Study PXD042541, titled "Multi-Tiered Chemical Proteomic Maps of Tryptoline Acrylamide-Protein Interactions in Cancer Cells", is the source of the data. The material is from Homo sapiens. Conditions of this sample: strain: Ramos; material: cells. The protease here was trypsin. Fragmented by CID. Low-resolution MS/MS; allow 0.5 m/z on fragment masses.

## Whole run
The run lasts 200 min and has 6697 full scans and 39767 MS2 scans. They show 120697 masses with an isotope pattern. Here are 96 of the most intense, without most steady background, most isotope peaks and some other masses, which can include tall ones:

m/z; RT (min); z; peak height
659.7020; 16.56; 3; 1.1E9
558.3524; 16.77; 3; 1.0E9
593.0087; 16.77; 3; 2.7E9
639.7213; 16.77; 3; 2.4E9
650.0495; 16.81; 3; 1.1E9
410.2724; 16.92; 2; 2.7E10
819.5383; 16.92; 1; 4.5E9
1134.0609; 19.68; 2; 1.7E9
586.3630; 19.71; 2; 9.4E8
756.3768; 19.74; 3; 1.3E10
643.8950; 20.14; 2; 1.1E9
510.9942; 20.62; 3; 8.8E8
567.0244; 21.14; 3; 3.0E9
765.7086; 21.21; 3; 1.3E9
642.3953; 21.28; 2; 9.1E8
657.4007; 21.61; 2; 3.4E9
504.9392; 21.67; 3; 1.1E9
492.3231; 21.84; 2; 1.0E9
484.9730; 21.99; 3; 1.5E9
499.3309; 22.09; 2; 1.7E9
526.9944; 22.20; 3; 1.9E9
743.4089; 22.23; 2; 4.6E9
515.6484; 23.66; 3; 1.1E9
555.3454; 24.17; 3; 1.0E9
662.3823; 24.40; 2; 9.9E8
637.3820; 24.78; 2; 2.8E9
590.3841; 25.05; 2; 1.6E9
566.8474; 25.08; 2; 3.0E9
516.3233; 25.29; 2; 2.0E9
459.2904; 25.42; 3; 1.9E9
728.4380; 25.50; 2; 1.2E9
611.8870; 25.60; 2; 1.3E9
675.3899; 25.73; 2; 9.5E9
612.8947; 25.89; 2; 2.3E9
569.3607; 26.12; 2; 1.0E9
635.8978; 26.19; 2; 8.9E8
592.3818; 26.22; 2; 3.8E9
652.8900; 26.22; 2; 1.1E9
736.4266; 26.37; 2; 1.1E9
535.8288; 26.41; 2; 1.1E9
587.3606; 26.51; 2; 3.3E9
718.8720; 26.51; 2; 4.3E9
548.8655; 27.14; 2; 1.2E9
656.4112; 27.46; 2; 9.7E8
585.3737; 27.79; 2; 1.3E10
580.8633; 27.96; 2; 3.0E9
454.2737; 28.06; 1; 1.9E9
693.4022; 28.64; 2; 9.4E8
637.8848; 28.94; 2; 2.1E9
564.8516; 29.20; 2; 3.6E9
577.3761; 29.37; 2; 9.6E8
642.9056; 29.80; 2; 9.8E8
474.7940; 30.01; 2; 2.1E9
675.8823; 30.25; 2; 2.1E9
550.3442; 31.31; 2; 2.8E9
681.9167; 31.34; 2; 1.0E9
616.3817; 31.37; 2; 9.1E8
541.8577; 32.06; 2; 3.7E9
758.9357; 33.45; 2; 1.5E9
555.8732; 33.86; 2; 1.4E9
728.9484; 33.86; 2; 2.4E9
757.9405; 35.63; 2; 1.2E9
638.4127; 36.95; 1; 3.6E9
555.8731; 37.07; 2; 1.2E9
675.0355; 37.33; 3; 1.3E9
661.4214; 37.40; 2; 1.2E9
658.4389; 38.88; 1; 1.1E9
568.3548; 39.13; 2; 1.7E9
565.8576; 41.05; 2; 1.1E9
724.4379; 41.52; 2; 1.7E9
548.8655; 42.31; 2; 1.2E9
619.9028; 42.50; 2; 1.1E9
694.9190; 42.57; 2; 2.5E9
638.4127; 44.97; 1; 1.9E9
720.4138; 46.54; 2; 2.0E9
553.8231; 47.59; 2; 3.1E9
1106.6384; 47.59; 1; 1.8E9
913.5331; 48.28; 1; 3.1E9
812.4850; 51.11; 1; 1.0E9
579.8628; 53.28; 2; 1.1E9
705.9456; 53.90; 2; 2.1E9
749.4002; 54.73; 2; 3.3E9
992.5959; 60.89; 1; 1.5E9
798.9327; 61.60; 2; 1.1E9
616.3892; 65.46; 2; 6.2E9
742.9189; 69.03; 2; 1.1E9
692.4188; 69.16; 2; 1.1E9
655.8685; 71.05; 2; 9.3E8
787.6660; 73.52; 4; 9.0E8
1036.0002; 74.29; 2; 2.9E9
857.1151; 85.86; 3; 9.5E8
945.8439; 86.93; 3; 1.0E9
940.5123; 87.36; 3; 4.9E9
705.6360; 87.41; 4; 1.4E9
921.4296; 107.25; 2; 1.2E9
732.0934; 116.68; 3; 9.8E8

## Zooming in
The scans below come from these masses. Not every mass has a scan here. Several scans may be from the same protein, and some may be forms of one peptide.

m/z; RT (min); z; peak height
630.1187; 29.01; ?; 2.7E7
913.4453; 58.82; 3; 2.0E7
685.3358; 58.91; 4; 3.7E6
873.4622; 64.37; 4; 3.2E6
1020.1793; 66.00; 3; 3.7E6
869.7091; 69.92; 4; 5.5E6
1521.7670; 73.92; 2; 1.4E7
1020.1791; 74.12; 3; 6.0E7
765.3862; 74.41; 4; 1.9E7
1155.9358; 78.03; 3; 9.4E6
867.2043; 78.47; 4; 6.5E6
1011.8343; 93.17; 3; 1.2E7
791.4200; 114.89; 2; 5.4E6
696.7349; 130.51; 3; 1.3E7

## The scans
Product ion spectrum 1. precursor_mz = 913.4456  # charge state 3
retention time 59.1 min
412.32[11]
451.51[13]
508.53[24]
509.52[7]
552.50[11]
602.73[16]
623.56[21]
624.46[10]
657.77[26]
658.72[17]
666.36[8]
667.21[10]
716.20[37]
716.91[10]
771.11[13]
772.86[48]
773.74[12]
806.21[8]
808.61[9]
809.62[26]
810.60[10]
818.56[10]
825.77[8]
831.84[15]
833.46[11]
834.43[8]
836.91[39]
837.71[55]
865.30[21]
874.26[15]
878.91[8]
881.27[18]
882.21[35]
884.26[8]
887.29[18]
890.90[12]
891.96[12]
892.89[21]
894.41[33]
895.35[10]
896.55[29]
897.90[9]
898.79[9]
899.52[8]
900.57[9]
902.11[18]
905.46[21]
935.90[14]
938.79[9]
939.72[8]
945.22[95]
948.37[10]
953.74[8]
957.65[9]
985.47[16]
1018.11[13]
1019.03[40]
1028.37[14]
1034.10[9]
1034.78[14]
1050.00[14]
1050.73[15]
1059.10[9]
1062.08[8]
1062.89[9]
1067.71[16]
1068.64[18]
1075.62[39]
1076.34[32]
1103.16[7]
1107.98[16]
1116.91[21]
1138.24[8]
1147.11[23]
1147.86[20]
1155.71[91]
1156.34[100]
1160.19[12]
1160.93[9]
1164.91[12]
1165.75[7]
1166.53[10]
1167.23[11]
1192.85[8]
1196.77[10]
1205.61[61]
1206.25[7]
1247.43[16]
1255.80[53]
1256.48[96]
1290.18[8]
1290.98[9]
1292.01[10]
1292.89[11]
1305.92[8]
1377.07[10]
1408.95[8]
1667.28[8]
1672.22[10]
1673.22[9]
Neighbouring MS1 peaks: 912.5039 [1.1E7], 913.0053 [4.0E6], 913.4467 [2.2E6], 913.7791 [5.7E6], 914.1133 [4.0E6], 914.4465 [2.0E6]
Peak labels:
451.51: y(1) +K(tmtpro)
508.53: y(2) +G
623.56: y(3) +D
809.62: y(4) +W
938.79: y(5) +E
666.36: y(8)^2 +QHQ
716.20: y(9)^2 +V
772.86: y(10)^2 +L
1672.22: y(12) +GA
894.41: y(13)^2 +D
1018.11: y(15)^2 +FT
1067.71: b(9)
412.32: b(4)-18
833.46: b(7)-18
836.91: y(12)^2 or b(15)^2
509.52: y(2) iso1
624.46: y(3) iso1
810.60: y(4) iso1
1673.22: y(12) iso1
Top hit: TQTVC(cam)NFTDGALVQHQEWDGK(tmtpro)
Match confidence: 0.99
Protein: Fatty acid-binding protein 5 (FABP5, Q01469) (or a close relative)

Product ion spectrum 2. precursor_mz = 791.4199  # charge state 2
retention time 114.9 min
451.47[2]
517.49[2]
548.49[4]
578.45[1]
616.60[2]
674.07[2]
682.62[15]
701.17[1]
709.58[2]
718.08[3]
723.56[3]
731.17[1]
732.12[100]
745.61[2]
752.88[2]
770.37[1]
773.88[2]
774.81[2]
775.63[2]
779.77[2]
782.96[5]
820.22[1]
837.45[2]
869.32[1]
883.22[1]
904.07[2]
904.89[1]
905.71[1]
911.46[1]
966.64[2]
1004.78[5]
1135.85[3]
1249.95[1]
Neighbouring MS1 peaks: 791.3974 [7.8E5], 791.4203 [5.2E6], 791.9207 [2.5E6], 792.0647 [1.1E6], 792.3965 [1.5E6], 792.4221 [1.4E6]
Peak labels:
616.60: b(3) +(tmtpro)-LVV
745.61: b(4) +E
1004.78: b(6) +C(cam)V
1135.85: b(7) +M
682.62: b(9)^2 +NN
Top hit: (tmtpro)-LVVEC(cam)VMNNVT
Match confidence: 0.90
Protein: Fatty acid-binding protein 5 (FABP5, Q01469)

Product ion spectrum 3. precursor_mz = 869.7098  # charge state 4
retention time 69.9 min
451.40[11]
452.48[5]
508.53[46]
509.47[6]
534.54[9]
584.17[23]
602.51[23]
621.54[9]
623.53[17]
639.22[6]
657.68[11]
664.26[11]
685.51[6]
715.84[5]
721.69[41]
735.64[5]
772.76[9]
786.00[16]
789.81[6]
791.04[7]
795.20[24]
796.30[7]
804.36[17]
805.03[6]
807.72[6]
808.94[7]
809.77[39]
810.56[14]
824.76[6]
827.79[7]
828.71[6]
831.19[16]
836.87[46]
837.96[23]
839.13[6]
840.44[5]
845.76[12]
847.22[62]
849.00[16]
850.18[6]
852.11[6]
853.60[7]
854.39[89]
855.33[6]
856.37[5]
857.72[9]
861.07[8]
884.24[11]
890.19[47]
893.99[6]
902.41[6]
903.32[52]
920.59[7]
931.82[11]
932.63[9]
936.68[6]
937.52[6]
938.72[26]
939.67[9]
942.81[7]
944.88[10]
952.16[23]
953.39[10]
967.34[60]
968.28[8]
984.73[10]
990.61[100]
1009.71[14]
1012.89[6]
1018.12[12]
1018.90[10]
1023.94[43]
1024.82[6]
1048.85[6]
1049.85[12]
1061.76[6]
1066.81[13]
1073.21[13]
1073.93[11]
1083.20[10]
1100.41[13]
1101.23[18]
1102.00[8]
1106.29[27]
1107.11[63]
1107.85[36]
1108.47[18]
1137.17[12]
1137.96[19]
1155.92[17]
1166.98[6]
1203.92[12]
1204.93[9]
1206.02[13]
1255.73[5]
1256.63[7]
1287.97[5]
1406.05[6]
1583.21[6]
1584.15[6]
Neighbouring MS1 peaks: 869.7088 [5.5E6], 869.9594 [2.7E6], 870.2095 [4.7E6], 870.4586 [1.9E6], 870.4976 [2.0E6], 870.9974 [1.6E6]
Compared with scan 1, this peptide measures about 737.50 Da heavier. Recurring here: that scan's y(1), y(2), y(3), y(4), y(5), y(10)^2 and y(15)^2.
Peak labels:
451.40: y(1) +K(tmtpro)
508.53: y(2) +G
623.53: y(3) +D
809.77: y(4) +W
938.72: y(5) +E
1066.81: y(6) +Q
1203.92: y(7) +H
602.51: y(7)^2
772.76: y(10)^2 +LVQ
836.87: y(12)^2 +GA
944.88: y(14)^2 +TD
1018.12: y(15)^2 +F
1155.92: y(17)^2 +C(cam)N(deam)
1255.73: y(19)^2 +TV
1166.98: b(5)
584.17: b(5)^2
664.26: b(6)^2 +C(cam)
721.69: b(7)^2 +N(deam)
795.20: b(8)^2 +F
845.76: b(9)^2 +T
903.32: b(10)^2 +D
931.82: b(11)^2 +G
967.34: b(12)^2 +A
1023.94: b(13)^2 +L
1073.21: b(14)^2 +V
1137.17: b(15)^2 +Q
1206.02: b(16)^2 +H
847.22: b(17)^3 +Q
890.19: b(18)^3 +E
952.16: b(19)^3 +W
990.61: b(20)^3 +D
920.59: y(5)-18
1049.85: b(4)-18
509.47: y(2) iso1
939.67: y(5) iso1
1204.93: y(7) iso1
Top hit: (tmtpro)-K(tmtpro)TQTVC(cam)N(deam)FTDGALVQHQEWDGK(tmtpro)
Match confidence: 0.85
Other candidates: (tmtpro)-K(tmtpro)TQ(deam)TVC(cam)NFTDGALVQHQEWDGK(tmtpro) [0.10]
These differ only in where the modification sits.
Protein: Fatty acid-binding protein 5 (FABP5, Q01469)

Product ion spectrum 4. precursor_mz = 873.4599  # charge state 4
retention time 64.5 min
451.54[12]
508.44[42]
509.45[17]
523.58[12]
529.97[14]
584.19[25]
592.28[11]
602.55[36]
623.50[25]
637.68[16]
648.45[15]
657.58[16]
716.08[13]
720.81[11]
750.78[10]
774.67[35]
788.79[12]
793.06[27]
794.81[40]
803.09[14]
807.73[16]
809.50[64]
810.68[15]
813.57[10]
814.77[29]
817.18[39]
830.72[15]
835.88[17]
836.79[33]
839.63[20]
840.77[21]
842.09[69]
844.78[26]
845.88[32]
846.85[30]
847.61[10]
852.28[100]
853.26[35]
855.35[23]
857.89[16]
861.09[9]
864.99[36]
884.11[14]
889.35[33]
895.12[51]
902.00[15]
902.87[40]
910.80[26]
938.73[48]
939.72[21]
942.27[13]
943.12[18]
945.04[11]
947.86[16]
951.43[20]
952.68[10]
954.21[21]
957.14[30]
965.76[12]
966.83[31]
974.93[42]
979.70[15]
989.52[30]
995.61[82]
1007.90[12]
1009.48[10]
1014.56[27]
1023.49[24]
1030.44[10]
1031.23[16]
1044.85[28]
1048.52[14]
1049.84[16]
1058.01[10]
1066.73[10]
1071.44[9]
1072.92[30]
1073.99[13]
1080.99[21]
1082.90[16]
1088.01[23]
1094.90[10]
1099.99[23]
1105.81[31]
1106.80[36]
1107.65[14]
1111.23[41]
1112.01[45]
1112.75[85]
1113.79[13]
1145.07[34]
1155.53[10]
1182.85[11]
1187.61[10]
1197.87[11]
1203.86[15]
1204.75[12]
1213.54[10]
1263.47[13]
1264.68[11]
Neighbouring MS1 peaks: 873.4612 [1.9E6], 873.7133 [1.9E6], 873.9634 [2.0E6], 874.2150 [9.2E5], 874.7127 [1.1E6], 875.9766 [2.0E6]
Peak labels: nothing assigned
Top hit: unidentified

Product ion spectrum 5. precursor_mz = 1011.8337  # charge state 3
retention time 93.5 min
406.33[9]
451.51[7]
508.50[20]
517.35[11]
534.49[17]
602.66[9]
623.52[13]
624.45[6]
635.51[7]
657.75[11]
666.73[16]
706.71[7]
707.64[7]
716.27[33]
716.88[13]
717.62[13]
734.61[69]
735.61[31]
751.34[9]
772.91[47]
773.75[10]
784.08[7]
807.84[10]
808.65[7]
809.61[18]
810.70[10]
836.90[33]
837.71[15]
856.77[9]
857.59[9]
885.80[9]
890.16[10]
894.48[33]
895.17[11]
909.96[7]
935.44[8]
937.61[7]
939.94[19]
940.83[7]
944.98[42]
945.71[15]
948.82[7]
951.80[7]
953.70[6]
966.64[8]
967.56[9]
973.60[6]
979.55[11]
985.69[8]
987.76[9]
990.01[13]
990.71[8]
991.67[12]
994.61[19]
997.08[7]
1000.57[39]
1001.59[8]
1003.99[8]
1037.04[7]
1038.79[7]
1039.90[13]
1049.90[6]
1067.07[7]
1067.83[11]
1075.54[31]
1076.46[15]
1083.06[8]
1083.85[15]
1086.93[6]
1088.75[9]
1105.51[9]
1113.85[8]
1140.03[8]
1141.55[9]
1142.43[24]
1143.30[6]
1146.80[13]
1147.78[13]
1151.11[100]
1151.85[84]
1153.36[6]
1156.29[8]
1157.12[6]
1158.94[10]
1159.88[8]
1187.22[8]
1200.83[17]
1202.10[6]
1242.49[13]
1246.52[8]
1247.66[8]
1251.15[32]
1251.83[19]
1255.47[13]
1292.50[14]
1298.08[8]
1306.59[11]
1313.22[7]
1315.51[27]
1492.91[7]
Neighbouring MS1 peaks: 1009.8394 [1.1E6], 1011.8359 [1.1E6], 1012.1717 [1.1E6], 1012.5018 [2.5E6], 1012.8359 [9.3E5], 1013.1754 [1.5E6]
Peak labels: nothing assigned
Top hit: unassigned

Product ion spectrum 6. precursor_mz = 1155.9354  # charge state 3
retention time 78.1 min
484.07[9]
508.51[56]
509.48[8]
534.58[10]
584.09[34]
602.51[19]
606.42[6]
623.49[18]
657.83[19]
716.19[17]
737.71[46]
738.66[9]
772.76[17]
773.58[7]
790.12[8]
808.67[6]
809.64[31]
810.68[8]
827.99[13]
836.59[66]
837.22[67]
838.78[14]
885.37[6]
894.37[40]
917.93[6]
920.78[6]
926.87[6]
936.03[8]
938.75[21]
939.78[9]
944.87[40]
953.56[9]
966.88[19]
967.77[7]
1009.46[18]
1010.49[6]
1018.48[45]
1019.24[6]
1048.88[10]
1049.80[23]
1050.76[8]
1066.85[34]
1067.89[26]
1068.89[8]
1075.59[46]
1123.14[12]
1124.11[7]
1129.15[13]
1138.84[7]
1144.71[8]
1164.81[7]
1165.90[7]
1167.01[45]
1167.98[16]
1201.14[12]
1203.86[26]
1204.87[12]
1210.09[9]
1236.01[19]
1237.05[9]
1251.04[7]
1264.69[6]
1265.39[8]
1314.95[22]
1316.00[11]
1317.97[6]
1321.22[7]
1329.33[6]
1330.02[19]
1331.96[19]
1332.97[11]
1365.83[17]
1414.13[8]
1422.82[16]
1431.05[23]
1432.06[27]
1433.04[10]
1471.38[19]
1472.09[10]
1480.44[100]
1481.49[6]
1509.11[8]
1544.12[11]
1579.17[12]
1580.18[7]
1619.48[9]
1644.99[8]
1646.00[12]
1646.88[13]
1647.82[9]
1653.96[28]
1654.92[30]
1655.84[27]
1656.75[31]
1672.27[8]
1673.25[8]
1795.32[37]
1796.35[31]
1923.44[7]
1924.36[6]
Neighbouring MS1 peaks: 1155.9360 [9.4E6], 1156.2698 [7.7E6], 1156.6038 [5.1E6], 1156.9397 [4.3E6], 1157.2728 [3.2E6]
Relative to scan 3, this peptide measures about 10.03 Da lighter. Recurring here: that scan's y(5), y(6), y(7), y(7)^2, y(10)^2, y(12)^2, y(14)^2 and y(15)^2. Moved by the same mass, divided by the ion's charge: scan 3's b(8)^2 to 790.12, b(11)^2 to 926.87, y(19)^2 to 1251.04.
Peak labels:
508.51: y(2) +GK(tmtpro)
623.49: y(3) +D
809.64: y(4) +W
938.75: y(5) +E
1066.85: y(6) +Q
1203.86: y(7) +H
602.51: y(7)^2
1331.96: y(8) +Q
1431.05: y(9) +V
716.19: y(9)^2
1544.12: y(10) +L
772.76: y(10)^2
836.59: y(12)^2 +GA
894.37: y(13)^2 +D
944.87: y(14)^2 +T
1018.48: y(15)^2 +F
1251.04: y(19)^2
737.71: b(1) +(tmtpro)-K(tmtpro)
838.78: b(2) +T
966.88: b(3) +Q
484.07: b(3)^2
534.58: b(4)^2 +T
1167.01: b(5) +V
584.09: b(5)^2
1317.97: b(6) +C(triox)
1432.06: b(7) +N
1579.17: b(8) +F
790.12: b(8)^2
1795.32: b(10) +TD
926.87: b(11)^2 +G
1329.33: b(18)^2
920.78: y(5)-18
885.37: y(13)-18^2
917.93: b(11)-18^2
1049.80: y(6)-17 or b(4)-18
1314.95: y(20)^2 or y(8)-17
509.48: y(2) iso1
738.66: b(1) iso1
810.68: y(4) iso1
939.78: y(5) iso1
967.77: b(3) iso1
1167.98: b(5) iso1
1204.87: y(7) iso1
1332.97: y(8) iso1
1433.04: b(7) iso1
1580.18: b(8) iso1
1796.35: b(10) iso1
Top hit: (tmtpro)-K(tmtpro)TQTVC(triox)NFTDGALVQHQEWDGK(tmtpro)
Match confidence: 0.65
Protein: Fatty acid-binding protein 5 (FABP5, Q01469), if the peptide is right

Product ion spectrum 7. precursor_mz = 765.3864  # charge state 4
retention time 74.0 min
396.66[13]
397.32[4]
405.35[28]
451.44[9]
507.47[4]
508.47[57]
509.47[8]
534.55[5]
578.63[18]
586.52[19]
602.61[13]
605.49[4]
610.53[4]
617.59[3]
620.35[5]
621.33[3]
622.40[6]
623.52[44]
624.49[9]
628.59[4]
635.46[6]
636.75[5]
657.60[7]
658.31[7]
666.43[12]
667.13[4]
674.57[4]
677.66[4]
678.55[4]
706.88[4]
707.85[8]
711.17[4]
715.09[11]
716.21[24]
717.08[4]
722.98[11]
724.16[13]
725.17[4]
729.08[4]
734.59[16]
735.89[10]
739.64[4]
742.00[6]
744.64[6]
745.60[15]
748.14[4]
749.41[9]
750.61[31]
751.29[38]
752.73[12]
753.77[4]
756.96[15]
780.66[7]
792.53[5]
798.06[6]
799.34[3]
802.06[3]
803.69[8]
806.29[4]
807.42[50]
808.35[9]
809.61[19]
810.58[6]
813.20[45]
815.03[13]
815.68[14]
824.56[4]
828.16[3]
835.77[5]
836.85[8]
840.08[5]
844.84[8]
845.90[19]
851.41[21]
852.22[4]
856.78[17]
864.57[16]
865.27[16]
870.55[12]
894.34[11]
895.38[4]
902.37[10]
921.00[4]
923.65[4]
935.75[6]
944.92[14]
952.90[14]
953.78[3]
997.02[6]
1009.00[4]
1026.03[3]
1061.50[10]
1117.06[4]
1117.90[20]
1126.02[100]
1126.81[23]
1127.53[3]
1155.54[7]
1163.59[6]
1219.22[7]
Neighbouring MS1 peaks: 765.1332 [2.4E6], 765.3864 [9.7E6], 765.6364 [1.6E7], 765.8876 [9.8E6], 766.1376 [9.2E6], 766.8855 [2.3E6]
Relative to scan 1, this peptide measures about 320.20 Da heavier. The peaks in common include that scan's y(1), y(2), y(3) and y(4).
Peak labels:
451.44: y(1) +K(tmtpro)
508.47: y(2) +G
623.52: y(3) +D
809.61: y(4) +W
405.35: y(4)^2
724.16: y(9)^2
780.66: y(10)^2 +L
902.37: y(13)^2 +DGA
952.90: y(14)^2 +T
534.55: b(2) +(tmtpro)-TQ
635.46: b(3) +T
734.59: b(4) +V
715.09: b(10)^2
750.61: b(11)^2 +A
856.78: b(13)^2 +LV
1061.50: b(16)^2 +QH(ox)Q
1126.02: b(17)^2 +E
605.49: y(3)-18
509.47: y(2) iso1
624.49: y(3) iso1
810.58: y(4) iso1
Top hit: (tmtpro)-TQTVC(cam)NFTDGALVQH(ox)QEWDGK(tmtpro)
Match confidence: 0.60
Protein: Fatty acid-binding protein 5 (FABP5, Q01469) (or a close relative), if the peptide is right

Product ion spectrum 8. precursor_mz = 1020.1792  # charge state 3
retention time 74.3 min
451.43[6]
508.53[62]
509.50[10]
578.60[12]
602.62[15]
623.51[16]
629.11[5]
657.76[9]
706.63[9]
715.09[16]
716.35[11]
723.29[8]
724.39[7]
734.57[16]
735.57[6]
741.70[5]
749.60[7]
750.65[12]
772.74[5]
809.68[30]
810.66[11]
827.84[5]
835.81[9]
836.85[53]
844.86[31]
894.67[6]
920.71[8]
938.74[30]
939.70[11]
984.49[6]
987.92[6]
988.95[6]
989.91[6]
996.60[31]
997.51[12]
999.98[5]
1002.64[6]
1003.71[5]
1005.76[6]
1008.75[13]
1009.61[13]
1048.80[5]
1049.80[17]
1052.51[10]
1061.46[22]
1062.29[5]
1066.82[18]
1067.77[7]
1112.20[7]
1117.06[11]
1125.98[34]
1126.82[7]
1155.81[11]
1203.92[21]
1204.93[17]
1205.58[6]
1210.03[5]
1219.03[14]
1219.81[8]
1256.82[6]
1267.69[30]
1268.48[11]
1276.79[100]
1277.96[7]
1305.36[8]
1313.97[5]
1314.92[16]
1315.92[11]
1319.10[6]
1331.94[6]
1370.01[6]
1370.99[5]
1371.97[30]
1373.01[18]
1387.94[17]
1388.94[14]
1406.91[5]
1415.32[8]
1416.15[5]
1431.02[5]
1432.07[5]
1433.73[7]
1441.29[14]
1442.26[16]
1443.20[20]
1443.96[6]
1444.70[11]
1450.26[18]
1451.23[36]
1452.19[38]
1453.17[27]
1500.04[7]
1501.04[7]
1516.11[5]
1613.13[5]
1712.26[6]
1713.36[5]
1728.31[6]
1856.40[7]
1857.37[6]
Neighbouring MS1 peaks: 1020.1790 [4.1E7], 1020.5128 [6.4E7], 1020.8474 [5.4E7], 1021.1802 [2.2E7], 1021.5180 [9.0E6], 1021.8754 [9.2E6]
Peak labels: nothing assigned
Top hit: no reliable match

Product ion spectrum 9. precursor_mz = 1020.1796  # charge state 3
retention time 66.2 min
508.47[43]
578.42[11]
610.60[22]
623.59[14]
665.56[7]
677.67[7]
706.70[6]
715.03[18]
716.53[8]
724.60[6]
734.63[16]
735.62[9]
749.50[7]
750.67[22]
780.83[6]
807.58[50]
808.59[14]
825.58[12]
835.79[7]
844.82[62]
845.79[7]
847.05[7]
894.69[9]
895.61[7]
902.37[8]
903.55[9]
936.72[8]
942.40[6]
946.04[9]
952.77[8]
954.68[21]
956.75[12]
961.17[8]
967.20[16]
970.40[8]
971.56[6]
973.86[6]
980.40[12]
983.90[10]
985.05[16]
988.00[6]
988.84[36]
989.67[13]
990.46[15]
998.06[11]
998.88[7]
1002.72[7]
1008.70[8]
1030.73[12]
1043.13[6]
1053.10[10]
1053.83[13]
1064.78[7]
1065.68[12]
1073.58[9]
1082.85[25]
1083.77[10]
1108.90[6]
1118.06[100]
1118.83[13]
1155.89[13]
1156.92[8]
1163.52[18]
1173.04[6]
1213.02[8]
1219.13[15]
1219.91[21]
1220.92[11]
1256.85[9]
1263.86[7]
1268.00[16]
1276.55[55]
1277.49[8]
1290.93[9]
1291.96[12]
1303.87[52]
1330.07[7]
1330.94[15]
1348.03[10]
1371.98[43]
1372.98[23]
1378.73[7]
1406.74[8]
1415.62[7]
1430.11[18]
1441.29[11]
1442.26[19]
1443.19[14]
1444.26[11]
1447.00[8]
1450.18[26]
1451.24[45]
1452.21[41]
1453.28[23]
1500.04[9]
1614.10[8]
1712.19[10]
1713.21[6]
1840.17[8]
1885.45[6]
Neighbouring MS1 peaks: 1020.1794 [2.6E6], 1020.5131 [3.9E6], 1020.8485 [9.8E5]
Peak labels:
508.47: y(2) +GK(tmtpro)
623.59: y(3) +D
825.58: y(4) +W(ox)
954.68: y(5) +E
1082.85: y(6) +Q
1219.91: y(7) +H
610.60: y(7)^2
1348.03: y(8) +Q
1447.00: y(9) +V
780.83: y(10)^2 +L
844.82: y(12)^2 +GA
902.37: y(13)^2 +D
952.77: y(14)^2 +T
1163.52: y(17)^2 +C(cam)NF
1213.02: y(18)^2 +V
734.63: b(4)
894.69: b(5) +C(cam)
1008.70: b(6) +N
1155.89: b(7) +F
1256.85: b(8) +T
1371.98: b(9) +D
715.03: b(10)^2 +G
1500.04: b(11) +A
750.67: b(11)^2
1712.19: b(13) +LV
1840.17: b(14) +Q
988.84: b(15)^2 +H
1053.10: b(16)^2 +Q
1276.55: b(19)^2 +EW(ox)D
936.72: y(5)-18
1064.78: y(6)-18
1065.68: y(6)-17
1330.94: y(8)-17
835.79: y(12)-18^2
980.40: b(15)-18^2
1108.90: b(17)-18^2
735.62: b(4) iso1
1083.77: y(6) iso1
1156.92: b(7) iso1
1220.92: y(7) iso1
1372.98: b(9) iso1
1713.21: b(13) iso1
Top hit: (tmtpro)-TQTVC(cam)NFTDGALVQHQEW(ox)DGK(tmtpro)
Match confidence: 0.90
Protein: Fatty acid-binding protein 5 (FABP5, Q01469) (or a close relative)

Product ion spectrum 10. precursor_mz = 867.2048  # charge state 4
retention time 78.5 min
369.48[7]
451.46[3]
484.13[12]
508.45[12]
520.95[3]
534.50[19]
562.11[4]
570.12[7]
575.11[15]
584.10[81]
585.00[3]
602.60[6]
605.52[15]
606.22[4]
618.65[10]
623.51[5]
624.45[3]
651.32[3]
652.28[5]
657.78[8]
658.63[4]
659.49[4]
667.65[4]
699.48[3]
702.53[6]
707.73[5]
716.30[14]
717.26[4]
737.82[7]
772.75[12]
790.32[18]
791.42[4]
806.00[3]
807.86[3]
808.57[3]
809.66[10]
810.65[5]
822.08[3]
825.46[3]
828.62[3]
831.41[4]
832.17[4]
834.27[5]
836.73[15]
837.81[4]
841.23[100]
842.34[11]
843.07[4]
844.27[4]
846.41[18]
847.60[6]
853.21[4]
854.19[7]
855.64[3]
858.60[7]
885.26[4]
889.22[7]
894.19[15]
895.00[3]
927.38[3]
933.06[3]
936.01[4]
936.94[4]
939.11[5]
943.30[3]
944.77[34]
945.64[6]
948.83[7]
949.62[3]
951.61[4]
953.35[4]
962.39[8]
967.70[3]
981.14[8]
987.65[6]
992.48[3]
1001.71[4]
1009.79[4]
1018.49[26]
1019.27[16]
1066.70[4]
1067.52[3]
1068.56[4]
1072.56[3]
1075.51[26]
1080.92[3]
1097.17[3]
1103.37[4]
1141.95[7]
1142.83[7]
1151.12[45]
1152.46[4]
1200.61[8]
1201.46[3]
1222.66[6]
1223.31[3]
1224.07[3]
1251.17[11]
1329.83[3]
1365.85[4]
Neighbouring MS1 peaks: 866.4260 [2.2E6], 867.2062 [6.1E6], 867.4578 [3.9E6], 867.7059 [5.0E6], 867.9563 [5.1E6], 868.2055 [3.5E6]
Compared with scan 3, this peptide measures about 10.02 Da lighter. Recurring here: scan 3's b(5)^2, y(1), y(2), y(3), y(4), y(10)^2, y(12)^2 and y(14)^2. Moved by the same mass, divided by the ion's charge: that scan's b(8)^2 to 790.32.
Peak labels:
451.46: y(1) +K(tmtpro)
508.45: y(2) +G
623.51: y(3) +D
809.66: y(4) +W
772.75: y(10)^2
836.73: y(12)^2 +GA
894.19: y(13)^2 +D
944.77: y(14)^2 +T
1075.51: y(16)^2 +NF
484.13: b(3)^2 +(tmtpro)-K(tmtpro)TQ
534.50: b(4)^2 +T
584.10: b(5)^2 +V
790.32: b(8)^2 +C(triox)NF
575.11: b(5)-18^2
716.30: b(7)^2 or y(9)^2
1018.49: b(13)^2 or y(15)^2
624.45: y(3) iso1
Top hit: (tmtpro)-K(tmtpro)TQTVC(triox)NFTDGALVQHQEWDGK(tmtpro)
Match confidence: 0.85
Protein: Fatty acid-binding protein 5 (FABP5, Q01469)

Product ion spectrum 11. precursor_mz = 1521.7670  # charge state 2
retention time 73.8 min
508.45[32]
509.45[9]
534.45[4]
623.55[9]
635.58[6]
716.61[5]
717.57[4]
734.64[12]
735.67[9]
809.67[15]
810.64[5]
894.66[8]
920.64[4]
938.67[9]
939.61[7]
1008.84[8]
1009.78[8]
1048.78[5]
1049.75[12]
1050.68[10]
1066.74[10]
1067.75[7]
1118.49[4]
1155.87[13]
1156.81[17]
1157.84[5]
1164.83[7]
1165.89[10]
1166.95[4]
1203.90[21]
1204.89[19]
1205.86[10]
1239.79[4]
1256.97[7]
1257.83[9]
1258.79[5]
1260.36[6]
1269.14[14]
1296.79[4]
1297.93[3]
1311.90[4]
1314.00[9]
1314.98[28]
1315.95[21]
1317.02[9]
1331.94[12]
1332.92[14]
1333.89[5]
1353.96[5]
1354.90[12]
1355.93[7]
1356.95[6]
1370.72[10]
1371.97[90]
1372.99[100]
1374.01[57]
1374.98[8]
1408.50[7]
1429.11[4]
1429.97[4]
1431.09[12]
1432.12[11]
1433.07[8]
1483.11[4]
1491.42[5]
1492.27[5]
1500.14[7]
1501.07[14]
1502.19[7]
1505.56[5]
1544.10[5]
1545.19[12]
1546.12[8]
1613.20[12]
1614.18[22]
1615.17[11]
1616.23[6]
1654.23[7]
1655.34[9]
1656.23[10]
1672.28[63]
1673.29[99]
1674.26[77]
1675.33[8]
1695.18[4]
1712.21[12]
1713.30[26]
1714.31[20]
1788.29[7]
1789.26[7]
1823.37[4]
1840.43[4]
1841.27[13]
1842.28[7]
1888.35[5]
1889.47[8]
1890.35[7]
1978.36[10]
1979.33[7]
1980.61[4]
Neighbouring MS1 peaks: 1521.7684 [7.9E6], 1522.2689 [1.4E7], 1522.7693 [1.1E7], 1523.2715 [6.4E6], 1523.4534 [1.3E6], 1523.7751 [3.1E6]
Relative to scan 1, this peptide measures about 304.20 Da heavier. The peaks in common include that scan's y(2), y(3), y(4), y(5) and y(12). Shifted by that mass: that scan's b(9) to 1371.97.
Peak labels:
508.45: y(2) +GK(tmtpro)
623.55: y(3) +D
809.67: y(4) +W
938.67: y(5) +E
1066.74: y(6) +Q
1203.90: y(7) +H
1331.94: y(8) +Q
1431.09: y(9) +V
1544.10: y(10) +L
1672.28: y(12) +GA
1888.35: y(14) +TD
534.45: b(2) +(tmtpro)-TQ
635.58: b(3) +T
734.64: b(4) +V
894.66: b(5) +C(cam)
1008.84: b(6) +N
1155.87: b(7) +F
1256.97: b(8) +T
1371.97: b(9) +D
1429.11: b(10) +G
1500.14: b(11) +A
1613.20: b(12) +L
1712.21: b(13) +V
1048.78: y(6)-18
1049.75: y(6)-17
1314.00: y(8)-18
1314.98: y(8)-17
1654.23: y(12)-18
716.61: b(4)-18
1239.79: b(8)-17
1353.96: b(9)-18
1354.90: b(9)-17
1695.18: b(13)-17
509.45: y(2) iso1
810.64: y(4) iso1
1050.68: y(6)-17 iso1
1067.75: y(6) iso1
1204.89: y(7) iso1
1315.95: y(8)-17 iso1
1355.93: b(9)-17 iso1
1429.97: b(10) iso1
1432.12: y(9) iso1
Top hit: (tmtpro)-TQTVC(cam)NFTDGALVQHQEWDGK(tmtpro)
Match confidence: 0.99
Protein: Fatty acid-binding protein 5 (FABP5, Q01469) (or a close relative)

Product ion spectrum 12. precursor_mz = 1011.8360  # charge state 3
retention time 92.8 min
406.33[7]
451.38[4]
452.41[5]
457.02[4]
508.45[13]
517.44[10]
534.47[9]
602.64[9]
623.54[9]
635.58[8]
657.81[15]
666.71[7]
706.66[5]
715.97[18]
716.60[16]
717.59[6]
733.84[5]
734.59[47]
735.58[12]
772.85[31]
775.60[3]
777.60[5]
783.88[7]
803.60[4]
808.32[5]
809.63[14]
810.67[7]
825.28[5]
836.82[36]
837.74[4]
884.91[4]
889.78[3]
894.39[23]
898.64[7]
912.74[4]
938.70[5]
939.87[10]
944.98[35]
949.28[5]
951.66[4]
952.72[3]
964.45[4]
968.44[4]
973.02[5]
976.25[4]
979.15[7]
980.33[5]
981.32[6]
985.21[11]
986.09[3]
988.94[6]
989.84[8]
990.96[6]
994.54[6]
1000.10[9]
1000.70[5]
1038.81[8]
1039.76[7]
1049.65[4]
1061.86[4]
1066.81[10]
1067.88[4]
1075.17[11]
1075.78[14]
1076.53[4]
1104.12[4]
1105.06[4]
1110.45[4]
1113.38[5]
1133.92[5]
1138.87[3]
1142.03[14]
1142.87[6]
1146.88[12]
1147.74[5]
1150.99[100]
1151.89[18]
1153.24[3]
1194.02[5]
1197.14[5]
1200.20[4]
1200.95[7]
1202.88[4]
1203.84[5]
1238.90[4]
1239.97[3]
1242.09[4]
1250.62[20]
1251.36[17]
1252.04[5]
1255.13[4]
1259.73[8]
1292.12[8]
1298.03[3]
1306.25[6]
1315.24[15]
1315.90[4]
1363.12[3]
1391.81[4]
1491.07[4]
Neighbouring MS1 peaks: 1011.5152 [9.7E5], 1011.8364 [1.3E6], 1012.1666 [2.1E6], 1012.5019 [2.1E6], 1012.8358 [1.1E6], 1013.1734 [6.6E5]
Against scan 11, the neutral mass is about 9.03 Da lighter. The peaks in common include scan 11's b(2), b(3), b(4), y(2), y(3), y(4), y(5) and y(7).
Peak labels:
451.38: y(1) +K(tmtpro)
508.45: y(2) +G
623.54: y(3) +D
809.63: y(4) +W
938.70: y(5) +E
1203.84: y(7) +HQ
602.64: y(7)^2
715.97: y(9)^2 +VQ
772.85: y(10)^2 +L
836.82: y(12)^2 +GA
894.39: y(13)^2 +D
1075.17: y(16)^2 +NFT
1150.99: y(17)^2 +C(triox)
1200.20: y(18)^2 +V
1250.62: y(19)^2 +T
406.33: b(1) +(tmtpro)-T
534.47: b(2) +Q
635.58: b(3) +T
734.59: b(4) +V
1049.65: y(6)-17
517.44: b(2)-17
716.60: b(4)-18
1066.81: y(6) or y(16)-17^2
735.58: b(4) iso1
810.67: y(4) iso1
Top hit: (tmtpro)-TQTVC(triox)NFTDGALVQHQEWDGK(tmtpro)
Match confidence: 0.80
Protein: Fatty acid-binding protein 5 (FABP5, Q01469) (or a close relative), if the peptide is right

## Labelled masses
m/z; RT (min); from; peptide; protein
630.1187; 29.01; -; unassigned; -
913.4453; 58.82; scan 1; TQTVC(cam)NFTDGALVQHQEWDGK(tmtpro); FABP5 (or a close relative)
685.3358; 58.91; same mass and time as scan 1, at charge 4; TQTVC(cam)NFTDGALVQHQEWDGK(tmtpro); FABP5 (or a close relative)
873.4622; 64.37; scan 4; unassigned; -
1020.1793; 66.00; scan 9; (tmtpro)-TQTVC(cam)NFTDGALVQHQEW(ox)DGK(tmtpro); FABP5 (or a close relative)
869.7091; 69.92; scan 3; (tmtpro)-K(tmtpro)TQTVC(cam)N(deam)FTDGALVQHQEWDGK(tmtpro) (site uncertain); FABP5
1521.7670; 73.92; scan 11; (tmtpro)-TQTVC(cam)NFTDGALVQHQEWDGK(tmtpro); FABP5 (or a close relative)
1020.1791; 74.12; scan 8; unassigned; -
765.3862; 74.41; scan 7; (tmtpro)-TQTVC(cam)NFTDGALVQH(ox)QEWDGK(tmtpro) (uncertain); FABP5 (or a close relative), if the peptide is right
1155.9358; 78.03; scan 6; (tmtpro)-K(tmtpro)TQTVC(triox)NFTDGALVQHQEWDGK(tmtpro) (uncertain); FABP5, if the peptide is right
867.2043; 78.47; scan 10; (tmtpro)-K(tmtpro)TQTVC(triox)NFTDGALVQHQEWDGK(tmtpro); FABP5
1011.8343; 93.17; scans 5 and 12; (tmtpro)-TQTVC(triox)NFTDGALVQHQEWDGK(tmtpro) (uncertain); FABP5 (or a close relative), if the peptide is right
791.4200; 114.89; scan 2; (tmtpro)-LVVEC(cam)VMNNVT; FABP5
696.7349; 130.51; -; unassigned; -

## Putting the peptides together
- Scans 1, 2, 3, 9, 10 and 11: 3 peptides of Fatty acid-binding protein 5 (FABP5, Q01469). These scans cover residues 82-103 and 116-126 of its 135 residues. 1 of the peptides could also come from a close relative. Scans 6, 7 and 12 may belong here too.